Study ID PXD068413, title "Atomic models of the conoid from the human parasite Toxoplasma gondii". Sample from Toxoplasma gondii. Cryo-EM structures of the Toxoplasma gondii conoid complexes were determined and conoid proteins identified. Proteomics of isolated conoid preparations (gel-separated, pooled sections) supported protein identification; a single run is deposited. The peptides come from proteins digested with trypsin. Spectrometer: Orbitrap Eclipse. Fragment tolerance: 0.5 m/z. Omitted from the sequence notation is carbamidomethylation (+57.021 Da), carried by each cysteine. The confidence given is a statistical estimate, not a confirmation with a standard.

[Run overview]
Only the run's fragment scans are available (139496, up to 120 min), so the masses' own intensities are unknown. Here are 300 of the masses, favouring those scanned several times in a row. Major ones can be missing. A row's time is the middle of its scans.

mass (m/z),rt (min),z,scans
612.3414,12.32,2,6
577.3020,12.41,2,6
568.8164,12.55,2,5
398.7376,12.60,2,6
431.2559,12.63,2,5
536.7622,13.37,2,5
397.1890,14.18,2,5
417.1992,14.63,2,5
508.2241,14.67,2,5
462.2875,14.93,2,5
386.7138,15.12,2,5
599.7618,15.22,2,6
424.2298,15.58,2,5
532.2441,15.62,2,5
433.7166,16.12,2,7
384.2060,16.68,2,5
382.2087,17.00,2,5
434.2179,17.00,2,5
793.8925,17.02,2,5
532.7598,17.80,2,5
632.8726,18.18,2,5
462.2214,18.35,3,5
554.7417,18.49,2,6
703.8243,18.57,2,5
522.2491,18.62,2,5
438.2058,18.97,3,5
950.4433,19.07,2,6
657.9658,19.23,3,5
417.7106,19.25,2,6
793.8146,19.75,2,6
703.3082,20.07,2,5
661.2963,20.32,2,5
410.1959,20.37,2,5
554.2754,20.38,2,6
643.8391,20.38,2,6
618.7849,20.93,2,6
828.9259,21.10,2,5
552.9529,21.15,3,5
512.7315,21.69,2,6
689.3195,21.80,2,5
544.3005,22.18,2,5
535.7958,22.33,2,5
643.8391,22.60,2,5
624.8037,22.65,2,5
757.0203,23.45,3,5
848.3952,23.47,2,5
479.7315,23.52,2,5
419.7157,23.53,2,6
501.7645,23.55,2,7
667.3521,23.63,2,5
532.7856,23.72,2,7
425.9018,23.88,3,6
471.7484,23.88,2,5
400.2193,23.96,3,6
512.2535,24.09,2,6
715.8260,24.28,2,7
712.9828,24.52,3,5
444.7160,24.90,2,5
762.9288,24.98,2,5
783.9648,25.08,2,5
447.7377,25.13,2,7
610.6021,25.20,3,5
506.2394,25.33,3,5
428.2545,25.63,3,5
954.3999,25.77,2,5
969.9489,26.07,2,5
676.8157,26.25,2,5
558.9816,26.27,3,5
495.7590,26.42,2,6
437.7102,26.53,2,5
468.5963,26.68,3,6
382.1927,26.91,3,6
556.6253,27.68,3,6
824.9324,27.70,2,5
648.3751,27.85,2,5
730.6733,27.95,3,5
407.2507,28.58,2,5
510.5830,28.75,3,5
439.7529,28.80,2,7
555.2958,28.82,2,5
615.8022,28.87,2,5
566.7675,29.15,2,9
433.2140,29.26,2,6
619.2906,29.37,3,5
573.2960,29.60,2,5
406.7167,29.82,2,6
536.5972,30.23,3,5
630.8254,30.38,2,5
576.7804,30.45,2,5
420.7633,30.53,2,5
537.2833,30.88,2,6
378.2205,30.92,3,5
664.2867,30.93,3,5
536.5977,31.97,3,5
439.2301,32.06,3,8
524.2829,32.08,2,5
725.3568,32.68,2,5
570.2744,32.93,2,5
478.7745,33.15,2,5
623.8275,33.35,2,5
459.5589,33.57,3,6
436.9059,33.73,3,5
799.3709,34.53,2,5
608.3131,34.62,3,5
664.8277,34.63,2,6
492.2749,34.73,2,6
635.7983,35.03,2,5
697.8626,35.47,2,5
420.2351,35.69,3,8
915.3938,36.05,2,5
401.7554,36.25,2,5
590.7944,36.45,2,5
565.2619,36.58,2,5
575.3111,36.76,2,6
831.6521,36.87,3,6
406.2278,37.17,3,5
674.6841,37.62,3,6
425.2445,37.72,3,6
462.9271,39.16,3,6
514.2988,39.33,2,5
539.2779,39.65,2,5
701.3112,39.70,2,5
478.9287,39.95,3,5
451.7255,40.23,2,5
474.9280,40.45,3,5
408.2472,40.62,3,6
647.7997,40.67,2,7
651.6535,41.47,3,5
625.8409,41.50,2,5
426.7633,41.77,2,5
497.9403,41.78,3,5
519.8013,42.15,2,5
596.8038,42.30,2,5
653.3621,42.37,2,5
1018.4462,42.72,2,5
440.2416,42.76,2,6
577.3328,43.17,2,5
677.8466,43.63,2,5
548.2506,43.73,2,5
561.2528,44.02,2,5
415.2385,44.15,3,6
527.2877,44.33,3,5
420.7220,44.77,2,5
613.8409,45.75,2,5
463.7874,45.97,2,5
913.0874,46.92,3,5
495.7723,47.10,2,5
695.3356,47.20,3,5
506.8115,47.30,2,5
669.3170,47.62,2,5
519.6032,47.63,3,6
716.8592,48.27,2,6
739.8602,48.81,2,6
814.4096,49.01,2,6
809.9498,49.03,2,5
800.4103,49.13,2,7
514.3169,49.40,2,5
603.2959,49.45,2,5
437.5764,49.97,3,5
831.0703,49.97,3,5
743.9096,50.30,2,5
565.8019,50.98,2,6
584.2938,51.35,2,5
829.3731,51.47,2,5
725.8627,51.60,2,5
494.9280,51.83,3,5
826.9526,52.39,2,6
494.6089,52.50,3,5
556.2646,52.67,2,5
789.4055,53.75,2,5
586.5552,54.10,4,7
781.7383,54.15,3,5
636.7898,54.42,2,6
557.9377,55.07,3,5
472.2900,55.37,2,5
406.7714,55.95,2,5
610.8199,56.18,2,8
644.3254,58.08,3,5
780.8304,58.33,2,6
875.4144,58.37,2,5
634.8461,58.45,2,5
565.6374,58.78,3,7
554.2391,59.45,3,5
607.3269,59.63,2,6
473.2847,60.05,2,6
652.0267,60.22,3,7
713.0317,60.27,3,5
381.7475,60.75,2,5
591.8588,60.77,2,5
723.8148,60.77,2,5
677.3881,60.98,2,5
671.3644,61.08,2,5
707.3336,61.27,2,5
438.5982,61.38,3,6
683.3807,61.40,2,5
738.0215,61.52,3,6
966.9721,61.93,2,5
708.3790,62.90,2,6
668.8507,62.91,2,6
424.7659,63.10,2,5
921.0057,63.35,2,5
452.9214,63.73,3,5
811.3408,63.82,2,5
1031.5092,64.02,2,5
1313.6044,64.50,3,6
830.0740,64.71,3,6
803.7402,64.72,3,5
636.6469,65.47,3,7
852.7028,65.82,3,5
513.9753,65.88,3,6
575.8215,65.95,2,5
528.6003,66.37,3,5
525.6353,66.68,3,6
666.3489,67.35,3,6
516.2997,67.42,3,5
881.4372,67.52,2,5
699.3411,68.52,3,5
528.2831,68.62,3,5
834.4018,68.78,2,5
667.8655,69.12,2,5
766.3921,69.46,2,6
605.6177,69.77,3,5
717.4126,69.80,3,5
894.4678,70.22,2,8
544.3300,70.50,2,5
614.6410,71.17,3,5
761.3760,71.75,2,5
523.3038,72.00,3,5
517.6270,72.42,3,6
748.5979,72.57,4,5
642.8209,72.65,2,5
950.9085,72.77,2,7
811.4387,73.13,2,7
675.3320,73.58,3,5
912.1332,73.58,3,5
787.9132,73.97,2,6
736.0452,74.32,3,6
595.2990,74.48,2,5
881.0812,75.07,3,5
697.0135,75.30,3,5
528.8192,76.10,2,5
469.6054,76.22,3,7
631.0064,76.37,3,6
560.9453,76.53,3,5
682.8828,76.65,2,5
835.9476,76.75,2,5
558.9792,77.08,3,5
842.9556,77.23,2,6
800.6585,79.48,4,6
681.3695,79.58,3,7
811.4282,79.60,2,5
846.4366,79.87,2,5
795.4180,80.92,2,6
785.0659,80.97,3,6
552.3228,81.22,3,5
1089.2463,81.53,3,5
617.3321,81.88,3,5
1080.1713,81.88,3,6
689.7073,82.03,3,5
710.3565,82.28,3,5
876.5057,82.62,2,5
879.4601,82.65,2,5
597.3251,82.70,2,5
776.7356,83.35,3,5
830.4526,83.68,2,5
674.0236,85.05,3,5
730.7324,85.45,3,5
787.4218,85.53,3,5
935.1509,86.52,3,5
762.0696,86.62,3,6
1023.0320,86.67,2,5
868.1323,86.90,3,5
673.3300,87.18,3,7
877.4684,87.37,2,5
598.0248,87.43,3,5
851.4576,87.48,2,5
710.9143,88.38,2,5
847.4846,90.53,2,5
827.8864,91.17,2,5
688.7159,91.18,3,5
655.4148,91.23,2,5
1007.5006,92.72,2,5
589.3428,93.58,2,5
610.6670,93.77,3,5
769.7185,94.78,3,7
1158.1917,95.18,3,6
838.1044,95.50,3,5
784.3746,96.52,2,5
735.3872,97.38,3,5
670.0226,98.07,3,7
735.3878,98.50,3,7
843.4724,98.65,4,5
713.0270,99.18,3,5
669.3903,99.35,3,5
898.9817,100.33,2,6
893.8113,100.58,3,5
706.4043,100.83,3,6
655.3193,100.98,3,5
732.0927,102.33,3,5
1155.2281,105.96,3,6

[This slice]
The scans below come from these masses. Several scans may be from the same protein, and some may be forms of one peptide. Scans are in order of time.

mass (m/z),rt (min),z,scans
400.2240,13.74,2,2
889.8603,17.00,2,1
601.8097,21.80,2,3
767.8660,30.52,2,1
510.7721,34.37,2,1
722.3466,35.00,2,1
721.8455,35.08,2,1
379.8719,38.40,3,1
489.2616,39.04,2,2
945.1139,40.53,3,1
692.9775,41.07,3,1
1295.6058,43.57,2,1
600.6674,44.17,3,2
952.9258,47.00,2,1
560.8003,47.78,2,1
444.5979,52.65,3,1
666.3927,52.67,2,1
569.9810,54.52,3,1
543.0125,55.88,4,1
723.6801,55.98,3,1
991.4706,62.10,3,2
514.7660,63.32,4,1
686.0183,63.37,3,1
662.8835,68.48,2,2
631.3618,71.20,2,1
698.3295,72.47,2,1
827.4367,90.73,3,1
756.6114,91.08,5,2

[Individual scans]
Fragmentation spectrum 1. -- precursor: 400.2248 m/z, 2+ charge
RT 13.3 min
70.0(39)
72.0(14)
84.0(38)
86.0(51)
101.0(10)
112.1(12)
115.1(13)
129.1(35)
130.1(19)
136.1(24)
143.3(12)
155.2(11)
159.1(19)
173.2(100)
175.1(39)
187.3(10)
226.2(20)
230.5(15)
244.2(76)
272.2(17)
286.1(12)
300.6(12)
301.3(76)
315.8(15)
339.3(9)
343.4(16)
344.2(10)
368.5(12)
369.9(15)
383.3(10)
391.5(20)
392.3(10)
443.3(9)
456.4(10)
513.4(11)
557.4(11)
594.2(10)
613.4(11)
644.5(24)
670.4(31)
Labelled peaks:
- Imm-L/I, 86.0
- Imm-P, 70.0
- y1, 175.1
- b2-NH3, 226.2
- precursor-H2O++, 391.5
- y2, 272.2
- y3, 343.4
- y5, 557.4
- y4, 456.4
- a1, 101.0
Top hit: QNTLAPR
Match confidence: 85%
Lower-ranked matches: other, probability 15%
From: phosphatidylserine decarboxylase (TGME49_269920, S8F4I9)

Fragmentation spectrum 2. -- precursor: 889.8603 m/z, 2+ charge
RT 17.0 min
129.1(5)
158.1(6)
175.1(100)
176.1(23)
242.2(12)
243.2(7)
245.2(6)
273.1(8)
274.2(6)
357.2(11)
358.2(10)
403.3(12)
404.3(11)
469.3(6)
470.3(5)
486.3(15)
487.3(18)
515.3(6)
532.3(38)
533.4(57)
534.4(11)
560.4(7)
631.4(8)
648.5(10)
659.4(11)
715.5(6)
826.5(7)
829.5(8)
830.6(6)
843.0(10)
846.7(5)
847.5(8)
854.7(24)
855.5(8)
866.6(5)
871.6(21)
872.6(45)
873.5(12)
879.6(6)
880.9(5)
Labelled peaks: no ion series assigned
Top hit: none found

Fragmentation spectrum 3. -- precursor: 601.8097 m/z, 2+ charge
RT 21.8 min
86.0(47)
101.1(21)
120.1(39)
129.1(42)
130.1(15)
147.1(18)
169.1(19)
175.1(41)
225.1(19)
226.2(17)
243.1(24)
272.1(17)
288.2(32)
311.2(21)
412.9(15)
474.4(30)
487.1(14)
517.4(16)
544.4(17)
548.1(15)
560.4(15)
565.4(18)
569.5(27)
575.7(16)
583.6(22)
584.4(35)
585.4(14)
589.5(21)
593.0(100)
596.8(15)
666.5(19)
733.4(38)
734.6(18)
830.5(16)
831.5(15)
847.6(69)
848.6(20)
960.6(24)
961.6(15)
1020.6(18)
Labelled peaks:
- precursor-H2O++, 593.0
- y8, 847.6
- Imm-L/I, 86.0
- y1, 175.1
- y7, 733.4
- y2, 288.2
- y4, 474.4
- y9, 960.6
- b2, 243.1
- a1, 101.1
- y5, 589.5
- y8 13C, 848.6
- b2-H2O, 225.1
- y7 13C, 734.6
- y8-NH3, 830.5
- y9 13C, 961.6
Top hit: QNINGSDSVIR
Match confidence: 99%
From: phosphatidylserine decarboxylase (TGME49_269920, S8F4I9)

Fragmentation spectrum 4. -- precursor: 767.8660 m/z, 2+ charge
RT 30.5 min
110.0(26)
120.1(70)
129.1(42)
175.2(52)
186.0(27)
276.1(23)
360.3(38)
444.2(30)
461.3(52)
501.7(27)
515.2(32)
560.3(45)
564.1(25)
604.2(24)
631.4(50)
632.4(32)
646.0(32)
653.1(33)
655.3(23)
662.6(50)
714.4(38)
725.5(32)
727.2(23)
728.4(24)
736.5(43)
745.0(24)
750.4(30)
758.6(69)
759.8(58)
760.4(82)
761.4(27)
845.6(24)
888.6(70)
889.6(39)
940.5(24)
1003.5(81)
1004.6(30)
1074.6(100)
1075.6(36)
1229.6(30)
Labelled peaks:
- y10, 1074.6
- y7, 760.4
- y9, 1003.5
- y8, 888.6
- Imm-F, 120.1
- precursor-H2O++, 758.6
- y1, 175.2
- y4 or b5, 461.3
- y6, 631.4
- y5, 560.3
- b2, 129.1
- y8 13C, 889.6
- y3, 360.3
- y10 13C, 1075.6
- b5-NH3, 444.2
- y9 13C, 1004.6
- y7 13C, 761.4
- b3, 276.1
Top hit: AGFGQADQEAVTGQR
Match confidence: 99%
From: 60S ribosomal export protein NMD3 (TGRH88_056090, A0A7J6JYA5)

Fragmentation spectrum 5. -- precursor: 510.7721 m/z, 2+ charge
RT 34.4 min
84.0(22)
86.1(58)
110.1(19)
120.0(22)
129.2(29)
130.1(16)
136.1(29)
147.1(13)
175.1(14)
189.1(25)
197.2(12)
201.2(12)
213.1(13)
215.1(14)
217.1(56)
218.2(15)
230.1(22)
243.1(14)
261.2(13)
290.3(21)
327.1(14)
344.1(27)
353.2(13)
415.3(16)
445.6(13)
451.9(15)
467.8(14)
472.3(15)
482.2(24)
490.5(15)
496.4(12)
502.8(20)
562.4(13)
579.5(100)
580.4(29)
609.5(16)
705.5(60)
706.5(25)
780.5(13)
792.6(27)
Labelled peaks:
- y6, 705.5
- b2, 217.1
- y1-H2O, 129.2
- a2, 189.1
- y6 13C, 706.5
- Imm-F, 120.0
- y1, 147.1
- y6++, 353.2
Top hit: SEVPNTVFK
Match confidence: 90%
From: Trypsin domain-containing protein (TGME49_277850, S8GAM6)

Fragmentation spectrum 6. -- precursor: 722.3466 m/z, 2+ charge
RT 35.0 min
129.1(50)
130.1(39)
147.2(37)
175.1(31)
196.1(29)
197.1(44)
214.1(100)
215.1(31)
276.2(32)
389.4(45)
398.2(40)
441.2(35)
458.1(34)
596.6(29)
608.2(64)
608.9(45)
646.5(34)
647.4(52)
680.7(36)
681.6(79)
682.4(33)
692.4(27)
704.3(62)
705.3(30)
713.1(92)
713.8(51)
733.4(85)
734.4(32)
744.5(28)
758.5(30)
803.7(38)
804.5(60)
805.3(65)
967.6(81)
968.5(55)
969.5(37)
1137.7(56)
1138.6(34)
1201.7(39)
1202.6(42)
Labelled peaks:
- a2, 214.1
- precursor-H2O++, 713.1
- y7, 733.4
- y9, 967.6
- y8, 804.5
- y9 13C, 968.5
- y1-H2O, 129.1
- y3, 389.4
- y11, 1201.7
- y1, 147.2
- y6, 646.5
- y2, 276.2
- y7 13C, 734.4
- b6-H2O, 692.4
Top hit: QISM[+15.9949]YASGAELEK at M+1
Match confidence: 99%
From: phosphatidylserine decarboxylase (TGME49_269920, S8F4I9)

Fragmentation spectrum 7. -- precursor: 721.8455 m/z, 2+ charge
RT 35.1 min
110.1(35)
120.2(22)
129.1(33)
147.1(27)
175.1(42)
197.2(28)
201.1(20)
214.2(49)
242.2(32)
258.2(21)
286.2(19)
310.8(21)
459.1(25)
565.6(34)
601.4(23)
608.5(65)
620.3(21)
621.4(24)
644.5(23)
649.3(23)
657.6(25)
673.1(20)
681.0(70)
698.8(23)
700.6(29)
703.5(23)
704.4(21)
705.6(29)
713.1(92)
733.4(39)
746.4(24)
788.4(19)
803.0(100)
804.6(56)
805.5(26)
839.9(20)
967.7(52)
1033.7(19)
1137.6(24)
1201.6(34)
Labelled peaks:
- precursor-H2O++, 713.1
- y8, 804.6
- y9, 967.7
- a2, 214.2
- y7, 733.4
- y11, 1201.6
- y1-H2O, 129.1
- b2, 242.2
- y1, 147.1
- y8 13C, 805.5
- b4-NH3, 459.1
- b5-H2O, 621.4
- y11++, 601.4
- y2-H2O, 258.2
Top hit: QISM[+15.9949]YASGAELEK
Match confidence: 99%
From: phosphatidylserine decarboxylase (TGME49_269920, S8F4I9)

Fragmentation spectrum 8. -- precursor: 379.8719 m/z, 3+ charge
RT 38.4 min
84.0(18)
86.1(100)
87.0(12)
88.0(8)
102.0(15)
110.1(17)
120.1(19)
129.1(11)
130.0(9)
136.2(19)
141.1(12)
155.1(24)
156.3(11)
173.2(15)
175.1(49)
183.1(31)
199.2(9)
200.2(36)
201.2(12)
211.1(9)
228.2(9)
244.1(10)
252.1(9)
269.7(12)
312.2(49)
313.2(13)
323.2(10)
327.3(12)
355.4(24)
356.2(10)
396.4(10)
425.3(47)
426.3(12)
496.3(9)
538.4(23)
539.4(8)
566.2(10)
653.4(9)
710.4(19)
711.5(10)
Labelled peaks:
- Imm-L/I, 86.1
- y1, 175.1
- y2, 312.2
- y3, 425.3
- a2, 200.2
- y4, 538.4
- y6, 710.4
- Imm-H, 110.1
- y4++, 269.7
- y3 13C, 426.3
- y5++, 327.3
- y6 13C, 711.5
- y5, 653.4
- b2-NH3, 211.1
- b2, 228.2
- y4 13C, 539.4
Top hit: NLEAGDLLHR
Match confidence: 99%
From: phosphatidylserine decarboxylase (TGME49_269920, S8F4I9)

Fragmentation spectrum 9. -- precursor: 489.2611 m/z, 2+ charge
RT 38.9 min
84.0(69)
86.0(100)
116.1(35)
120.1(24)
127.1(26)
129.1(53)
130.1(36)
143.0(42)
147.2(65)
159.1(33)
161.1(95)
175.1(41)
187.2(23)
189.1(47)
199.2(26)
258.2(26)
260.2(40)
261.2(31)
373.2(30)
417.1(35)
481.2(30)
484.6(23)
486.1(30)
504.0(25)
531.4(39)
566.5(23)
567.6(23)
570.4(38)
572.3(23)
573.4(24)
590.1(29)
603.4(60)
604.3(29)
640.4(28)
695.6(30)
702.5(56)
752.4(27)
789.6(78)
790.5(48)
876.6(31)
Labelled peaks:
- Imm-L/I, 86.0
- a2, 161.1
- y7, 789.6
- y1, 147.2
- y5, 603.4
- y6, 702.5
- y1-H2O, 129.1
- y7 13C, 790.5
- b2, 189.1
- y2, 260.2
- y8, 876.6
- y3, 373.2
- y5 13C, 604.3
- b3-H2O, 258.2
Top hit: TSSVDDILK
Match confidence: 99%
From: phosphatidylserine decarboxylase (TGME49_269920, S8F4I9)

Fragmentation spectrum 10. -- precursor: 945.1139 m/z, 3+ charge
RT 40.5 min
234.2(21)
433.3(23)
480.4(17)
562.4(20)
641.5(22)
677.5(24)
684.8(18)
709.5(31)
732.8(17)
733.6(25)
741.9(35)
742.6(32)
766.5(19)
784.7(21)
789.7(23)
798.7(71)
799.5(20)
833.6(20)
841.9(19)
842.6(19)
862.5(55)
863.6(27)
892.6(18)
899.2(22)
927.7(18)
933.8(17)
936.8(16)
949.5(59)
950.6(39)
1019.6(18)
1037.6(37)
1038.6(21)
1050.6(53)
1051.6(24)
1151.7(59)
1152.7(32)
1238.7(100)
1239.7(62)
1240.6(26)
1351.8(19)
Labelled peaks:
- y12, 1238.7
- b16++, 798.7
- y12 13C, 1239.7
- y9, 949.5
- y11, 1151.7
- y8, 862.5
- y10, 1050.6
- b11, 1037.6
- b15++, 741.9
- y11 13C, 1152.7
- b7, 709.5
- y6, 677.5
- y10 13C, 1051.6
- b16-H2O++, 789.7
- y4, 433.3
- b13++, 641.5
- y17++, 899.2
- b11 13C, 1038.6
- y2, 234.2
- y5, 562.4
- b8, 766.5
- y13, 1351.8
- b11-H2O, 1019.6
- b14++, 684.8
- b18++, 892.6
- b4, 480.4
Top hit: DKHVTGAGPSSPFSNLSTTSGQDEAQSK
Match confidence: 99%
From: UDP-galactose transporter family protein (TGME49_254580, A0A125YW98)

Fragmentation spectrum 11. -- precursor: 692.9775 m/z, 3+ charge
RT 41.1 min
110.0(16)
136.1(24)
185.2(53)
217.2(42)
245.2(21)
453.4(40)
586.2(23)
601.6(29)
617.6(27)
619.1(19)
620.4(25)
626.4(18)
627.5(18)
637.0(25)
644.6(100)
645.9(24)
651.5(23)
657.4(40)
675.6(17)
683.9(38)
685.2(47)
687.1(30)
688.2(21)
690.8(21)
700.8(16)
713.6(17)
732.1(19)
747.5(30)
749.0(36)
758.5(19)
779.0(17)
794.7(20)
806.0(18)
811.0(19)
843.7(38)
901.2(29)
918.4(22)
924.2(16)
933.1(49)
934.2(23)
Labelled peaks:
- a2, 185.2
- y16++, 933.1
- y6, 657.4
- precursor-H2O+++, 687.1
- Imm-Y, 136.1
- b11-H2O++, 651.5
- y8, 918.4
- y12++, 732.1
- y7 or y13-H2O++, 758.5
- y14++, 811.0
- Imm-H, 110.0
Top hit: LVPFSAM[+15.9949]SYM[+15.9949]CTGSQTHK
Match confidence: 90%
From: phosphatidylserine decarboxylase (TGME49_269920, S8F4I9)

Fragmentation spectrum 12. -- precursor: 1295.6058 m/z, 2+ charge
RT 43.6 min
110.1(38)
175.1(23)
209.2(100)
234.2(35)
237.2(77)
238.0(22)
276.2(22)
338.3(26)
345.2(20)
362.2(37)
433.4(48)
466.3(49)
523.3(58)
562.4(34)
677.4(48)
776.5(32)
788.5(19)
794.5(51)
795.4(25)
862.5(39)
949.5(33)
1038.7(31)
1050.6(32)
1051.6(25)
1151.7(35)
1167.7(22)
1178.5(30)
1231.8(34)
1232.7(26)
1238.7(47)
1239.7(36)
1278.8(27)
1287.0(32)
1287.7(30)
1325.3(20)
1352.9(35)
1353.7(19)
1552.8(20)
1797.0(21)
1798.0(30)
Relative to scan 10, the neutral mass is about 243.12 Da lighter. The peaks in common include that scan's y4, y5, y6, y8, y9, y10, y11 and y12. Moved by the same mass: that scan's b4 to 237.2 (b2 here), b7 to 466.3 (b5 here), b8 to 523.3 (b6 here), b11 to 794.5 (b9 here).
Labelled peaks:
- a2, 209.2
- b2, 237.2
- b6, 523.3
- b9, 794.5
- b5, 466.3
- y4, 433.4
- y6, 677.4
- y12, 1238.7
- y8, 862.5
- y3, 362.2
- y2, 234.2
- y11, 1151.7
- b14, 1352.9
- y5, 562.4
- y9, 949.5
- y10, 1050.6
- b9-H2O, 776.5
- precursor-H2O++, 1287.0
- b11, 1038.7
- b3, 338.3
- y10 13C, 1051.6
- b9 13C, 795.4
- y17, 1797.0
- y3-NH3, 345.2
- y15, 1552.8
- b14 13C, 1353.7
- y7-NH3, 788.5
Top hit: HVTGAGPSSPFSNLSTTSGQDEAQSK
Match confidence: 99%
From: UDP-galactose transporter family protein (TGME49_254580, A0A125YW98)

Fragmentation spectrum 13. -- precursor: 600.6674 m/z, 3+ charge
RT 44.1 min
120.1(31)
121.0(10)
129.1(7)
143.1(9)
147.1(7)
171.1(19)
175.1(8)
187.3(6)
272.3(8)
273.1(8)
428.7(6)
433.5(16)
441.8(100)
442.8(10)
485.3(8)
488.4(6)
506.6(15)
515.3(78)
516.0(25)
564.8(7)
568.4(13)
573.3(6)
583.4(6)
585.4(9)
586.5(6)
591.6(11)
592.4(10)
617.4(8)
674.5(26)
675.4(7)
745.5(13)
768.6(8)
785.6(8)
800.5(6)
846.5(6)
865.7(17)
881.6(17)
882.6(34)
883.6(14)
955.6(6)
Labelled peaks:
- b8++, 441.8
- y6, 674.5
- b8-H2O++, 433.5
- b5, 568.4
- y7, 745.5
- y1, 175.1
- y5, 617.4
- y6 13C, 675.4
- b12-H2O++, 583.4
- a2, 187.3
- y4, 488.4
- y8, 846.5
Top hit: LTQKPVSEATAGEILSR
Match confidence: 99%
From: DNA-directed RNA polymerase I RPA43 (RPA43, A0A125YW68)

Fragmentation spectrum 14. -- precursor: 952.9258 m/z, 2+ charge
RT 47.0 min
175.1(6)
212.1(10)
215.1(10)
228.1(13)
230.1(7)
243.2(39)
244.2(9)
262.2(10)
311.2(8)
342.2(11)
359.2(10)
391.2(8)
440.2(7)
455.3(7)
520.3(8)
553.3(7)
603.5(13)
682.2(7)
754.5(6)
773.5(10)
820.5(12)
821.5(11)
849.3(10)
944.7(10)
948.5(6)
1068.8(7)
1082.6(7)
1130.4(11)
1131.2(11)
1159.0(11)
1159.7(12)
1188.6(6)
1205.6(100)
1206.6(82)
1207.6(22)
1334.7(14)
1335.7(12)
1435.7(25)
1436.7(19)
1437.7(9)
Labelled peaks:
- y10, 1205.6
- y10 13C, 1206.6
- b2, 243.2
- y12, 1435.7
- y12 13C, 1436.7
- y11, 1334.7
- y10++, 603.5
- y11 13C, 1335.7
- y7, 820.5
- b3, 342.2
- y2, 262.2
- a2, 215.1
- y13-H2O++, 773.5
- y4, 520.3
- y3, 391.2
- b5-H2O, 553.3
- y8, 948.5
- y1, 175.1
- y10-NH3, 1188.6
Top hit: IEVQTEPCQGGWEESR
Match confidence: 99%
From: phosphatidylserine decarboxylase (TGME49_269920, S8F4I9)

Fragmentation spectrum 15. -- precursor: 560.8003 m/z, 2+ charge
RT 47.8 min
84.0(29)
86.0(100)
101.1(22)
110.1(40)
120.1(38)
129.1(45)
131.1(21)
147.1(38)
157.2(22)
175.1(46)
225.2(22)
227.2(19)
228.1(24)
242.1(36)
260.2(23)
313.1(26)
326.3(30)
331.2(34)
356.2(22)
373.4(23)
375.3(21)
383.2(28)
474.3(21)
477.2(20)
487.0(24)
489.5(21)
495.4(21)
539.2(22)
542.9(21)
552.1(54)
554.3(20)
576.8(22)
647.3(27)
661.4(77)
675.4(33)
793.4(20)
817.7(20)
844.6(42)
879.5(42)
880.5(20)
Labelled peaks: no ion series assigned
Top hit: no reliable match

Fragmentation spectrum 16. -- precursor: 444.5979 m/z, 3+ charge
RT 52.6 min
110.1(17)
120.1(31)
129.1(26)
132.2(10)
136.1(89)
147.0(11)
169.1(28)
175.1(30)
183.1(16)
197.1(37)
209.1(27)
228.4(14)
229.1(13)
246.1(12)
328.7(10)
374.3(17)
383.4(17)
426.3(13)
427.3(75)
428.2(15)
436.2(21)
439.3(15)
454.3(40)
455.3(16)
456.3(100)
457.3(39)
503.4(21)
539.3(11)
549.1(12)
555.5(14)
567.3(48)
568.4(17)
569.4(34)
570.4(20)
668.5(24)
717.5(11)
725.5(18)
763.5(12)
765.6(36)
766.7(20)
Labelled peaks:
- y4, 456.3
- b6, 567.3
- b5, 454.3
- y4 13C, 457.3
- y7, 765.6
- y5, 569.4
- y1, 175.1
- b2, 209.1
- y6, 668.5
- b5-H2O, 436.2
- y7 13C, 766.7
- b6 13C, 568.4
- y7++, 383.4
- Imm-H, 110.1
- b5 13C, 455.3
- y2-NH3, 229.1
- a5, 426.3
- y2, 246.1
- b8, 763.5
Top hit: HASSAIPVIPLAR
Match confidence: 99%
From: ABC1 family protein (TGME49_259115, S8F159)

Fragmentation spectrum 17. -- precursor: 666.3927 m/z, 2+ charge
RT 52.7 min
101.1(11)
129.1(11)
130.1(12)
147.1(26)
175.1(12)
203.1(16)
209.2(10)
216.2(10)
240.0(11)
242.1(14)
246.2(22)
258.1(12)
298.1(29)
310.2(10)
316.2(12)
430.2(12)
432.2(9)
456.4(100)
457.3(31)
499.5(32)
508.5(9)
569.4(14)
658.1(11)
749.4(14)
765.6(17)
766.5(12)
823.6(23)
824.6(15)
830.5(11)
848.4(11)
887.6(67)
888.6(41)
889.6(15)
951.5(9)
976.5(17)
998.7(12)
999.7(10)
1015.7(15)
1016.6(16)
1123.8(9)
The same neutral mass as scan 16, at another charge and at about the same time. The peaks in common include that scan's b2, y1, y2, y4, y5 and y7.
Labelled peaks:
- y4, 456.4
- y4 13C, 457.3
- y2, 246.2
- y7, 765.6
- y5, 569.4
- y1, 175.1
- b2, 209.2
- y11, 1123.8
Top hit: HASSAIPVIPLAR
Match confidence: 98%
From: ABC1 family protein (TGME49_259115, S8F159)

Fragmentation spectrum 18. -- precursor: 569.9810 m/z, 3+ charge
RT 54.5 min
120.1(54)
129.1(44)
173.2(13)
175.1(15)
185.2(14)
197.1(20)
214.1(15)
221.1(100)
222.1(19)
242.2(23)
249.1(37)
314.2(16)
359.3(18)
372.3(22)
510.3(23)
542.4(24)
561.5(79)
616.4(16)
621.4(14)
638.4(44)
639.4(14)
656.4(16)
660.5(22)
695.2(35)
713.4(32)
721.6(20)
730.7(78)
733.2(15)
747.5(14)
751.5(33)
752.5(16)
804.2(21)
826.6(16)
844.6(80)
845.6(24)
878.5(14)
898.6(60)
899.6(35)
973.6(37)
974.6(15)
Labelled peaks:
- a2, 221.1
- y8, 844.6
- y14++, 730.7
- Imm-F, 120.1
- y9, 973.6
- b2, 249.1
- y13++, 695.2
- y10-H2O++, 542.4
- y8 13C, 845.6
- y6, 660.5
- y15++, 804.2
- y14-H2O++, 721.6
- y3, 359.3
- y8-H2O, 826.6
- y1, 175.1
- y9 13C, 974.6
- y7, 747.5
Top hit: TFASSLKEPSSTLAIR
Match confidence: 99%
From: phosphatidylserine decarboxylase (TGME49_269920, S8F4I9)

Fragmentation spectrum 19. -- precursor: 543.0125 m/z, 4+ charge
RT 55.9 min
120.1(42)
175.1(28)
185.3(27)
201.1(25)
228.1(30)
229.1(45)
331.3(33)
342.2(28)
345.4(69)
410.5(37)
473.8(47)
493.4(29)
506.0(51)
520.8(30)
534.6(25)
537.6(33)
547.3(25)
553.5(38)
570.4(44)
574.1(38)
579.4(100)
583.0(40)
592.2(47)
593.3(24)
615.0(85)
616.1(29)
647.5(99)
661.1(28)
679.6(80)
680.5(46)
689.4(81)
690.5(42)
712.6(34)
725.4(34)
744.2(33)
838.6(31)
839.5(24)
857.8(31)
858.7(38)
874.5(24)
Labelled peaks:
- y9++, 579.4
- y10++, 615.0
- y5, 689.4
- y11++, 679.6
- y5++, 345.4
- y8++, 506.0
- b5, 570.4
- Imm-F, 120.1
- y5 13C, 690.5
- y10+++, 410.5
- y2, 331.3
- y12++, 744.2
- y14++, 857.8
- b2, 228.1
- b3, 342.2
- y1, 175.1
Top hit: LNNIDLEEAFSM[+15.9949]SDKDRR
Match confidence: 99%
From: phosphatidylserine decarboxylase (TGME49_269920, S8F4I9)

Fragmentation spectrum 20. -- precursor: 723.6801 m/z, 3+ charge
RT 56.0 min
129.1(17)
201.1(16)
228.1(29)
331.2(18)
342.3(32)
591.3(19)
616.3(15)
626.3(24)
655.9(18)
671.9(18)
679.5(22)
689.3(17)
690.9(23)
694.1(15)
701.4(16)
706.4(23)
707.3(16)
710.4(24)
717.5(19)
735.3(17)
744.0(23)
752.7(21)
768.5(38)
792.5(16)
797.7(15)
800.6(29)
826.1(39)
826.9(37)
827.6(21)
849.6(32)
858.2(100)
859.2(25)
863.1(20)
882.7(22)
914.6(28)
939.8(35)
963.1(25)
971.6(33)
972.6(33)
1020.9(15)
The same neutral mass as scan 19, at another charge and at about the same time. The peaks in common include that scan's b2, b3, y2, y5, y11++, y12++ and y14++.
Labelled peaks:
- y14++, 858.2
- y16++, 971.6
- b3, 342.3
- b2, 228.1
- y13++, 800.6
- y15++, 914.6
- y12++, 744.0
- y11++, 679.5
- y2, 331.2
- y5, 689.3
Top hit: LNNIDLEEAFSM[+15.9949]SDKDRR
Match confidence: 90%
From: phosphatidylserine decarboxylase (TGME49_269920, S8F4I9)

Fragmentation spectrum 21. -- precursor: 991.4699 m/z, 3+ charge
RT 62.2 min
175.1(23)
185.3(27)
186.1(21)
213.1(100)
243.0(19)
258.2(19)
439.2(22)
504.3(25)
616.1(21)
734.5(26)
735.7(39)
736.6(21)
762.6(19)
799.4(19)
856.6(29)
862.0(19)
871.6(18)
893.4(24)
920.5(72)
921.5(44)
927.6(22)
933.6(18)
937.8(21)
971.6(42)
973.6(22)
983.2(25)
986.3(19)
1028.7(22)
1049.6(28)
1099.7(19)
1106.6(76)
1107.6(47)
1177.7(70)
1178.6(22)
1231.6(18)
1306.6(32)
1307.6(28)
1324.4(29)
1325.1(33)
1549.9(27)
Labelled peaks:
- b2, 213.1
- y10, 1106.6
- y8, 920.5
- y11, 1177.7
- y10 13C, 1107.6
- y8 13C, 921.5
- y12, 1306.6
- y26++, 1324.4
- y12 13C, 1307.6
- y9, 1049.6
- a2, 185.3
- y6, 734.5
- y4, 504.3
- y1, 175.1
- y11 13C, 1178.6
Top hit: VLLPPDESTTQATAGGQEAGEGETESLER
Match confidence: 90%
From: ABC1 family protein (TGME49_259115, S8F159)

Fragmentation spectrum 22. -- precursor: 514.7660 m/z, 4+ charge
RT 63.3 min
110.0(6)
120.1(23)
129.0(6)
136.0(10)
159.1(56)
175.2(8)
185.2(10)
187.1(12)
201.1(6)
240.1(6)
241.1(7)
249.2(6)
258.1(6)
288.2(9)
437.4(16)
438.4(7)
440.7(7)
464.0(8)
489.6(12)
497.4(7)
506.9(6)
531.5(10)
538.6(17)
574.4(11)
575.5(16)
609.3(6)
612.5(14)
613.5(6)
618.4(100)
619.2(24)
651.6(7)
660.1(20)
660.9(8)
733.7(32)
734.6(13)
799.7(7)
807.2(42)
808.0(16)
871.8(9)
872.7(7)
Labelled peaks:
- a2, 159.1
- y12++, 807.2
- y11++, 733.7
- Imm-F, 120.1
- y10++, 660.1
- y12+++ or b9-NH3++, 538.6
- y3, 437.4
- b2, 187.1
- y11+++ or b8-H2O++, 489.6
- y4, 574.4
- Imm-Y, 136.0
- y8++, 531.5
- y13++, 871.8
- y1, 175.2
- Imm-H, 110.0
- y9++, 609.3
Top hit: SVQEFFTRPINYHVYR
Match confidence: 99%
From: phosphatidylserine decarboxylase (TGME49_269920, S8F4I9)

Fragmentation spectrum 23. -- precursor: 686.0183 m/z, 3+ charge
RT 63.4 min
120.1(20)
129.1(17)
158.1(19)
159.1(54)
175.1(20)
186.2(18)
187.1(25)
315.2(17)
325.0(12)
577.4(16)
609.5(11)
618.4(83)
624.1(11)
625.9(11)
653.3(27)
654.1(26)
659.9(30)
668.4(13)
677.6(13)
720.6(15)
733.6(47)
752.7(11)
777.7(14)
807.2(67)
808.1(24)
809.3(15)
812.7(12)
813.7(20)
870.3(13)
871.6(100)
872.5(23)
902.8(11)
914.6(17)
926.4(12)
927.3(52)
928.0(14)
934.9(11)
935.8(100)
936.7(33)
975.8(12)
The same neutral mass as scan 22, at another charge and at about the same time. Shared peaks include that scan's b2, y1, y9++, y10++, y11++, y12++ and y13++.
Labelled peaks:
- y14++, 935.8
- y13++, 871.6
- y12++, 807.2
- a2, 159.1
- y11++, 733.6
- y10++, 659.9
- b2, 187.1
- Imm-F, 120.1
- y1, 175.1
- y1-NH3 or b3++, 158.1
- b3, 315.2
- y14+++, 624.1
- y9++, 609.5
Top hit: SVQEFFTRPINYHVYR
Match confidence: 90%
From: phosphatidylserine decarboxylase (TGME49_269920, S8F4I9)

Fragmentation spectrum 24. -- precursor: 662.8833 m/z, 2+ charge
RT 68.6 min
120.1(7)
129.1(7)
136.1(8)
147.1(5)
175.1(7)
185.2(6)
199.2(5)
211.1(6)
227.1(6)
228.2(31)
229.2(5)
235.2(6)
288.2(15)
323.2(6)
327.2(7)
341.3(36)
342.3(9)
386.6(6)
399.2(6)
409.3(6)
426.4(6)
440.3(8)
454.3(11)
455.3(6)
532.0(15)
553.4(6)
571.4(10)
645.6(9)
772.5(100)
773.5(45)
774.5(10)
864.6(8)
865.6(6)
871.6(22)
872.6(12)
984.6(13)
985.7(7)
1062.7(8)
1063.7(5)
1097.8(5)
Labelled peaks:
- y7, 772.5
- y7 13C, 773.5
- b3, 341.3
- b2, 228.2
- y8, 871.6
- y2, 288.2
- y9, 984.6
- y8 13C, 872.6
- b4, 454.3
- y9 13C, 985.7
- y1, 175.1
- a4, 426.4
- b5, 553.4
- b2-NH3, 211.1
- b3-H2O, 323.2
- y10, 1097.8
Top hit: LNLLVPANSDLR
Match confidence: 99%
From: Trypsin domain-containing protein (TGME49_277850, S8GAM6)

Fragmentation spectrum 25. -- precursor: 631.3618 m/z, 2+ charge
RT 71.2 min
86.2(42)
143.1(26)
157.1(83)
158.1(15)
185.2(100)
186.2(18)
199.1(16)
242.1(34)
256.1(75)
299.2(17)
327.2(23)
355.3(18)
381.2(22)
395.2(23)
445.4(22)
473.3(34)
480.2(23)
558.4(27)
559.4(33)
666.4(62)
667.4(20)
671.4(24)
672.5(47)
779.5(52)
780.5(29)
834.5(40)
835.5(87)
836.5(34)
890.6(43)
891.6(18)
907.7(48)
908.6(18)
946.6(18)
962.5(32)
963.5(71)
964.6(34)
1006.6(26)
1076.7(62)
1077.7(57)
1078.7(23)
Labelled peaks:
- b2, 185.2
- a2, 157.1
- b3, 256.1
- y6, 666.4
- y10, 1077.7
- y7, 779.5
- y8, 907.7
- y7 13C, 780.5
- y9, 1006.6
- y10 13C, 1078.7
- y4, 480.2
- y3, 381.2
- y8-H2O++, 445.4
- y6 13C, 667.4
- y8 13C, 908.6
- b4, 355.3
Top hit: LAAVQLGEVFSK
Match confidence: 99%
From: ABC1 family protein (TGME49_259115, S8F159)

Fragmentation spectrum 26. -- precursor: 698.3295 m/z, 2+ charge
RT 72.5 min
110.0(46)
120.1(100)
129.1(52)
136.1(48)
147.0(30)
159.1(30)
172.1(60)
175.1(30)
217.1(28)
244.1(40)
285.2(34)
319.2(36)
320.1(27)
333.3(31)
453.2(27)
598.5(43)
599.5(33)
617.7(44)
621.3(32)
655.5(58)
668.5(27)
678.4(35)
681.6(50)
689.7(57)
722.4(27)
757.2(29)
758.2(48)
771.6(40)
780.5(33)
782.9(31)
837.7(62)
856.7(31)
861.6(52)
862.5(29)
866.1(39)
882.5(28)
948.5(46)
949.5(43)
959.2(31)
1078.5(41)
Labelled peaks:
- Imm-F, 120.1
- b2, 172.1
- precursor-H2O++, 689.7
- y1-H2O, 129.1
- y6, 861.6
- y7, 948.5
- Imm-H, 110.0
- b3, 319.2
- y2, 333.3
- y1, 147.0
- Imm-W, 159.1
- y6 13C, 862.5
Top hit: GNFESPFHFWK
Match confidence: 99%
From: phosphatidylserine decarboxylase (TGME49_269920, S8F4I9)

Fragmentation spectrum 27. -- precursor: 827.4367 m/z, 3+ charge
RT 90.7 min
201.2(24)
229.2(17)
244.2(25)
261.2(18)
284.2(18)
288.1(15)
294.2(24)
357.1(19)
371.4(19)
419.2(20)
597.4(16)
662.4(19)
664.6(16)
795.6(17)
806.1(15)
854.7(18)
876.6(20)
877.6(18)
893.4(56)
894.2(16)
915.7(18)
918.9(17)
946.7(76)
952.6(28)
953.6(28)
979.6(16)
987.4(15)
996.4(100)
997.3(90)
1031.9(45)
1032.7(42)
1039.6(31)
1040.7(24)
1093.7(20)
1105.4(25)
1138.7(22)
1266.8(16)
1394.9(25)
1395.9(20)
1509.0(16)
Labelled peaks:
- y17++, 996.4
- y18++, 1031.9
- y8, 1039.6
- y11, 1394.9
- y19++, 1105.4
- a3, 244.2
- y8 13C, 1040.7
- y2, 294.2
- b4, 419.2
- y7, 876.6
- y11 13C, 1395.9
- y5, 662.4
- y14++, 854.7
- y10, 1266.8
- y17+++ or b13++, 664.6
Top hit: ASIM[+15.9949]APADSLIQNIYTIRPDFK
Match confidence: 90%
From: phosphatidylserine decarboxylase (TGME49_269920, S8F4I9)

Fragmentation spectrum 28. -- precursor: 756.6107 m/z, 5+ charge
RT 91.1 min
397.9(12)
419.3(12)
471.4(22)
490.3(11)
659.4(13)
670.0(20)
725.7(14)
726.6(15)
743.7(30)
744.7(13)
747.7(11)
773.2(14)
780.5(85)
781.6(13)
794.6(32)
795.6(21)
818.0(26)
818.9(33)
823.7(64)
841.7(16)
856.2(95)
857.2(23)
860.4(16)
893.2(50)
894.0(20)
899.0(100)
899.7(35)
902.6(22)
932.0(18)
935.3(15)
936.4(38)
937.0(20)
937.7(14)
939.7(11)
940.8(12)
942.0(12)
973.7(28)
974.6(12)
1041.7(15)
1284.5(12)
Labelled peaks:
- y23+++, 899.0
- y22+++, 856.2
- y20+++, 780.5
- y24+++, 936.4
- y7, 794.6
- y21+++, 818.0
- y4, 471.4
- y7 13C, 795.6
- b9, 860.4
- y27+++, 1041.7
- b4, 419.3
- y7++, 397.9
- b5, 490.3
Top hit: ASIM[+15.9949]APADSLIQNIYTIRPDFKGEISHPIIPQVK
Match confidence: 90%
From: phosphatidylserine decarboxylase (TGME49_269920, S8F4I9)

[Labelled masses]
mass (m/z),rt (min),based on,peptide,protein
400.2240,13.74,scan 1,QNTLAPR,phosphatidylserine decarboxylase (S8F4I9)
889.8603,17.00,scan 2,unknown,-
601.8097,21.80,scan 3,QNINGSDSVIR,phosphatidylserine decarboxylase (S8F4I9)
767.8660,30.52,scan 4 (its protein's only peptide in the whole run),AGFGQADQEAVTGQR,60S ribosomal export protein NMD3 (A0A7J6JYA5) (rests on one peptide)
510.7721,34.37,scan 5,SEVPNTVFK,Trypsin domain-containing protein (S8GAM6)
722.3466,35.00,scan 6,QISM[+15.9949]YASGAELEK at M+1,phosphatidylserine decarboxylase (S8F4I9)
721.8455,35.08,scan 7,QISM[+15.9949]YASGAELEK,phosphatidylserine decarboxylase (S8F4I9)
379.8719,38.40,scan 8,NLEAGDLLHR,phosphatidylserine decarboxylase (S8F4I9)
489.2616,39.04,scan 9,TSSVDDILK,phosphatidylserine decarboxylase (S8F4I9)
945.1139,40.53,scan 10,DKHVTGAGPSSPFSNLSTTSGQDEAQSK,UDP-galactose transporter family protein (A0A125YW98)
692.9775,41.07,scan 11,LVPFSAM[+15.9949]SYM[+15.9949]CTGSQTHK,phosphatidylserine decarboxylase (S8F4I9)
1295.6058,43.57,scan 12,HVTGAGPSSPFSNLSTTSGQDEAQSK,UDP-galactose transporter family protein (A0A125YW98)
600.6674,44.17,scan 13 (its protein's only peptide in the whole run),LTQKPVSEATAGEILSR,RPA43 (rests on one peptide)
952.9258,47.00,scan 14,IEVQTEPCQGGWEESR,phosphatidylserine decarboxylase (S8F4I9)
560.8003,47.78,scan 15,unknown,-
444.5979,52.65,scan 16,HASSAIPVIPLAR,ABC1 family protein (S8F159)
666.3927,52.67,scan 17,HASSAIPVIPLAR,ABC1 family protein (S8F159)
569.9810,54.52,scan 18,TFASSLKEPSSTLAIR,phosphatidylserine decarboxylase (S8F4I9)
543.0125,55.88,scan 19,LNNIDLEEAFSM[+15.9949]SDKDRR,phosphatidylserine decarboxylase (S8F4I9)
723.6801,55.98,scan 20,LNNIDLEEAFSM[+15.9949]SDKDRR,phosphatidylserine decarboxylase (S8F4I9)
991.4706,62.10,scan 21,VLLPPDESTTQATAGGQEAGEGETESLER,ABC1 family protein (S8F159)
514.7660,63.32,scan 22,SVQEFFTRPINYHVYR,phosphatidylserine decarboxylase (S8F4I9)
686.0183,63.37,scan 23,SVQEFFTRPINYHVYR,phosphatidylserine decarboxylase (S8F4I9)
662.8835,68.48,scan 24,LNLLVPANSDLR,Trypsin domain-containing protein (S8GAM6)
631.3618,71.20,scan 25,LAAVQLGEVFSK,ABC1 family protein (S8F159)
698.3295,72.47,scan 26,GNFESPFHFWK,phosphatidylserine decarboxylase (S8F4I9)
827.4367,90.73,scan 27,ASIM[+15.9949]APADSLIQNIYTIRPDFK,phosphatidylserine decarboxylase (S8F4I9)
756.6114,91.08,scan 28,ASIM[+15.9949]APADSLIQNIYTIRPDFKGEISHPIIPQVK,phosphatidylserine decarboxylase (S8F4I9)

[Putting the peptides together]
- Scans 1, 3, 6, 7, 8, 9, 11, 14, 18, 19, 20, 22, 23, 26, 27 and 28: 13 peptides of phosphatidylserine decarboxylase (TGME49_269920, S8F4I9). These scans cover residues 107-122, 255-267, 308-325, 447-464, 472-487, 493-526, 594-603, 732-742, 747-762, 817-827 and 923-938 of its 968 residues.
- Scans 5 and 24: 2 peptides of Trypsin domain-containing protein (TGME49_277850, S8GAM6). These scans cover residues 279-287 and 598-609 of its 748 residues.
- Scans 10 and 12: 2 peptides of UDP-galactose transporter family protein (TGME49_254580, A0A125YW98). These scans cover residues 20-47 of its 413 residues.
- Scans 16, 17, 21 and 25: 3 peptides of ABC1 family protein (TGME49_259115, S8F159). These scans cover residues 1342-1370, 1380-1392 and 1551-1562 of its 1640 residues.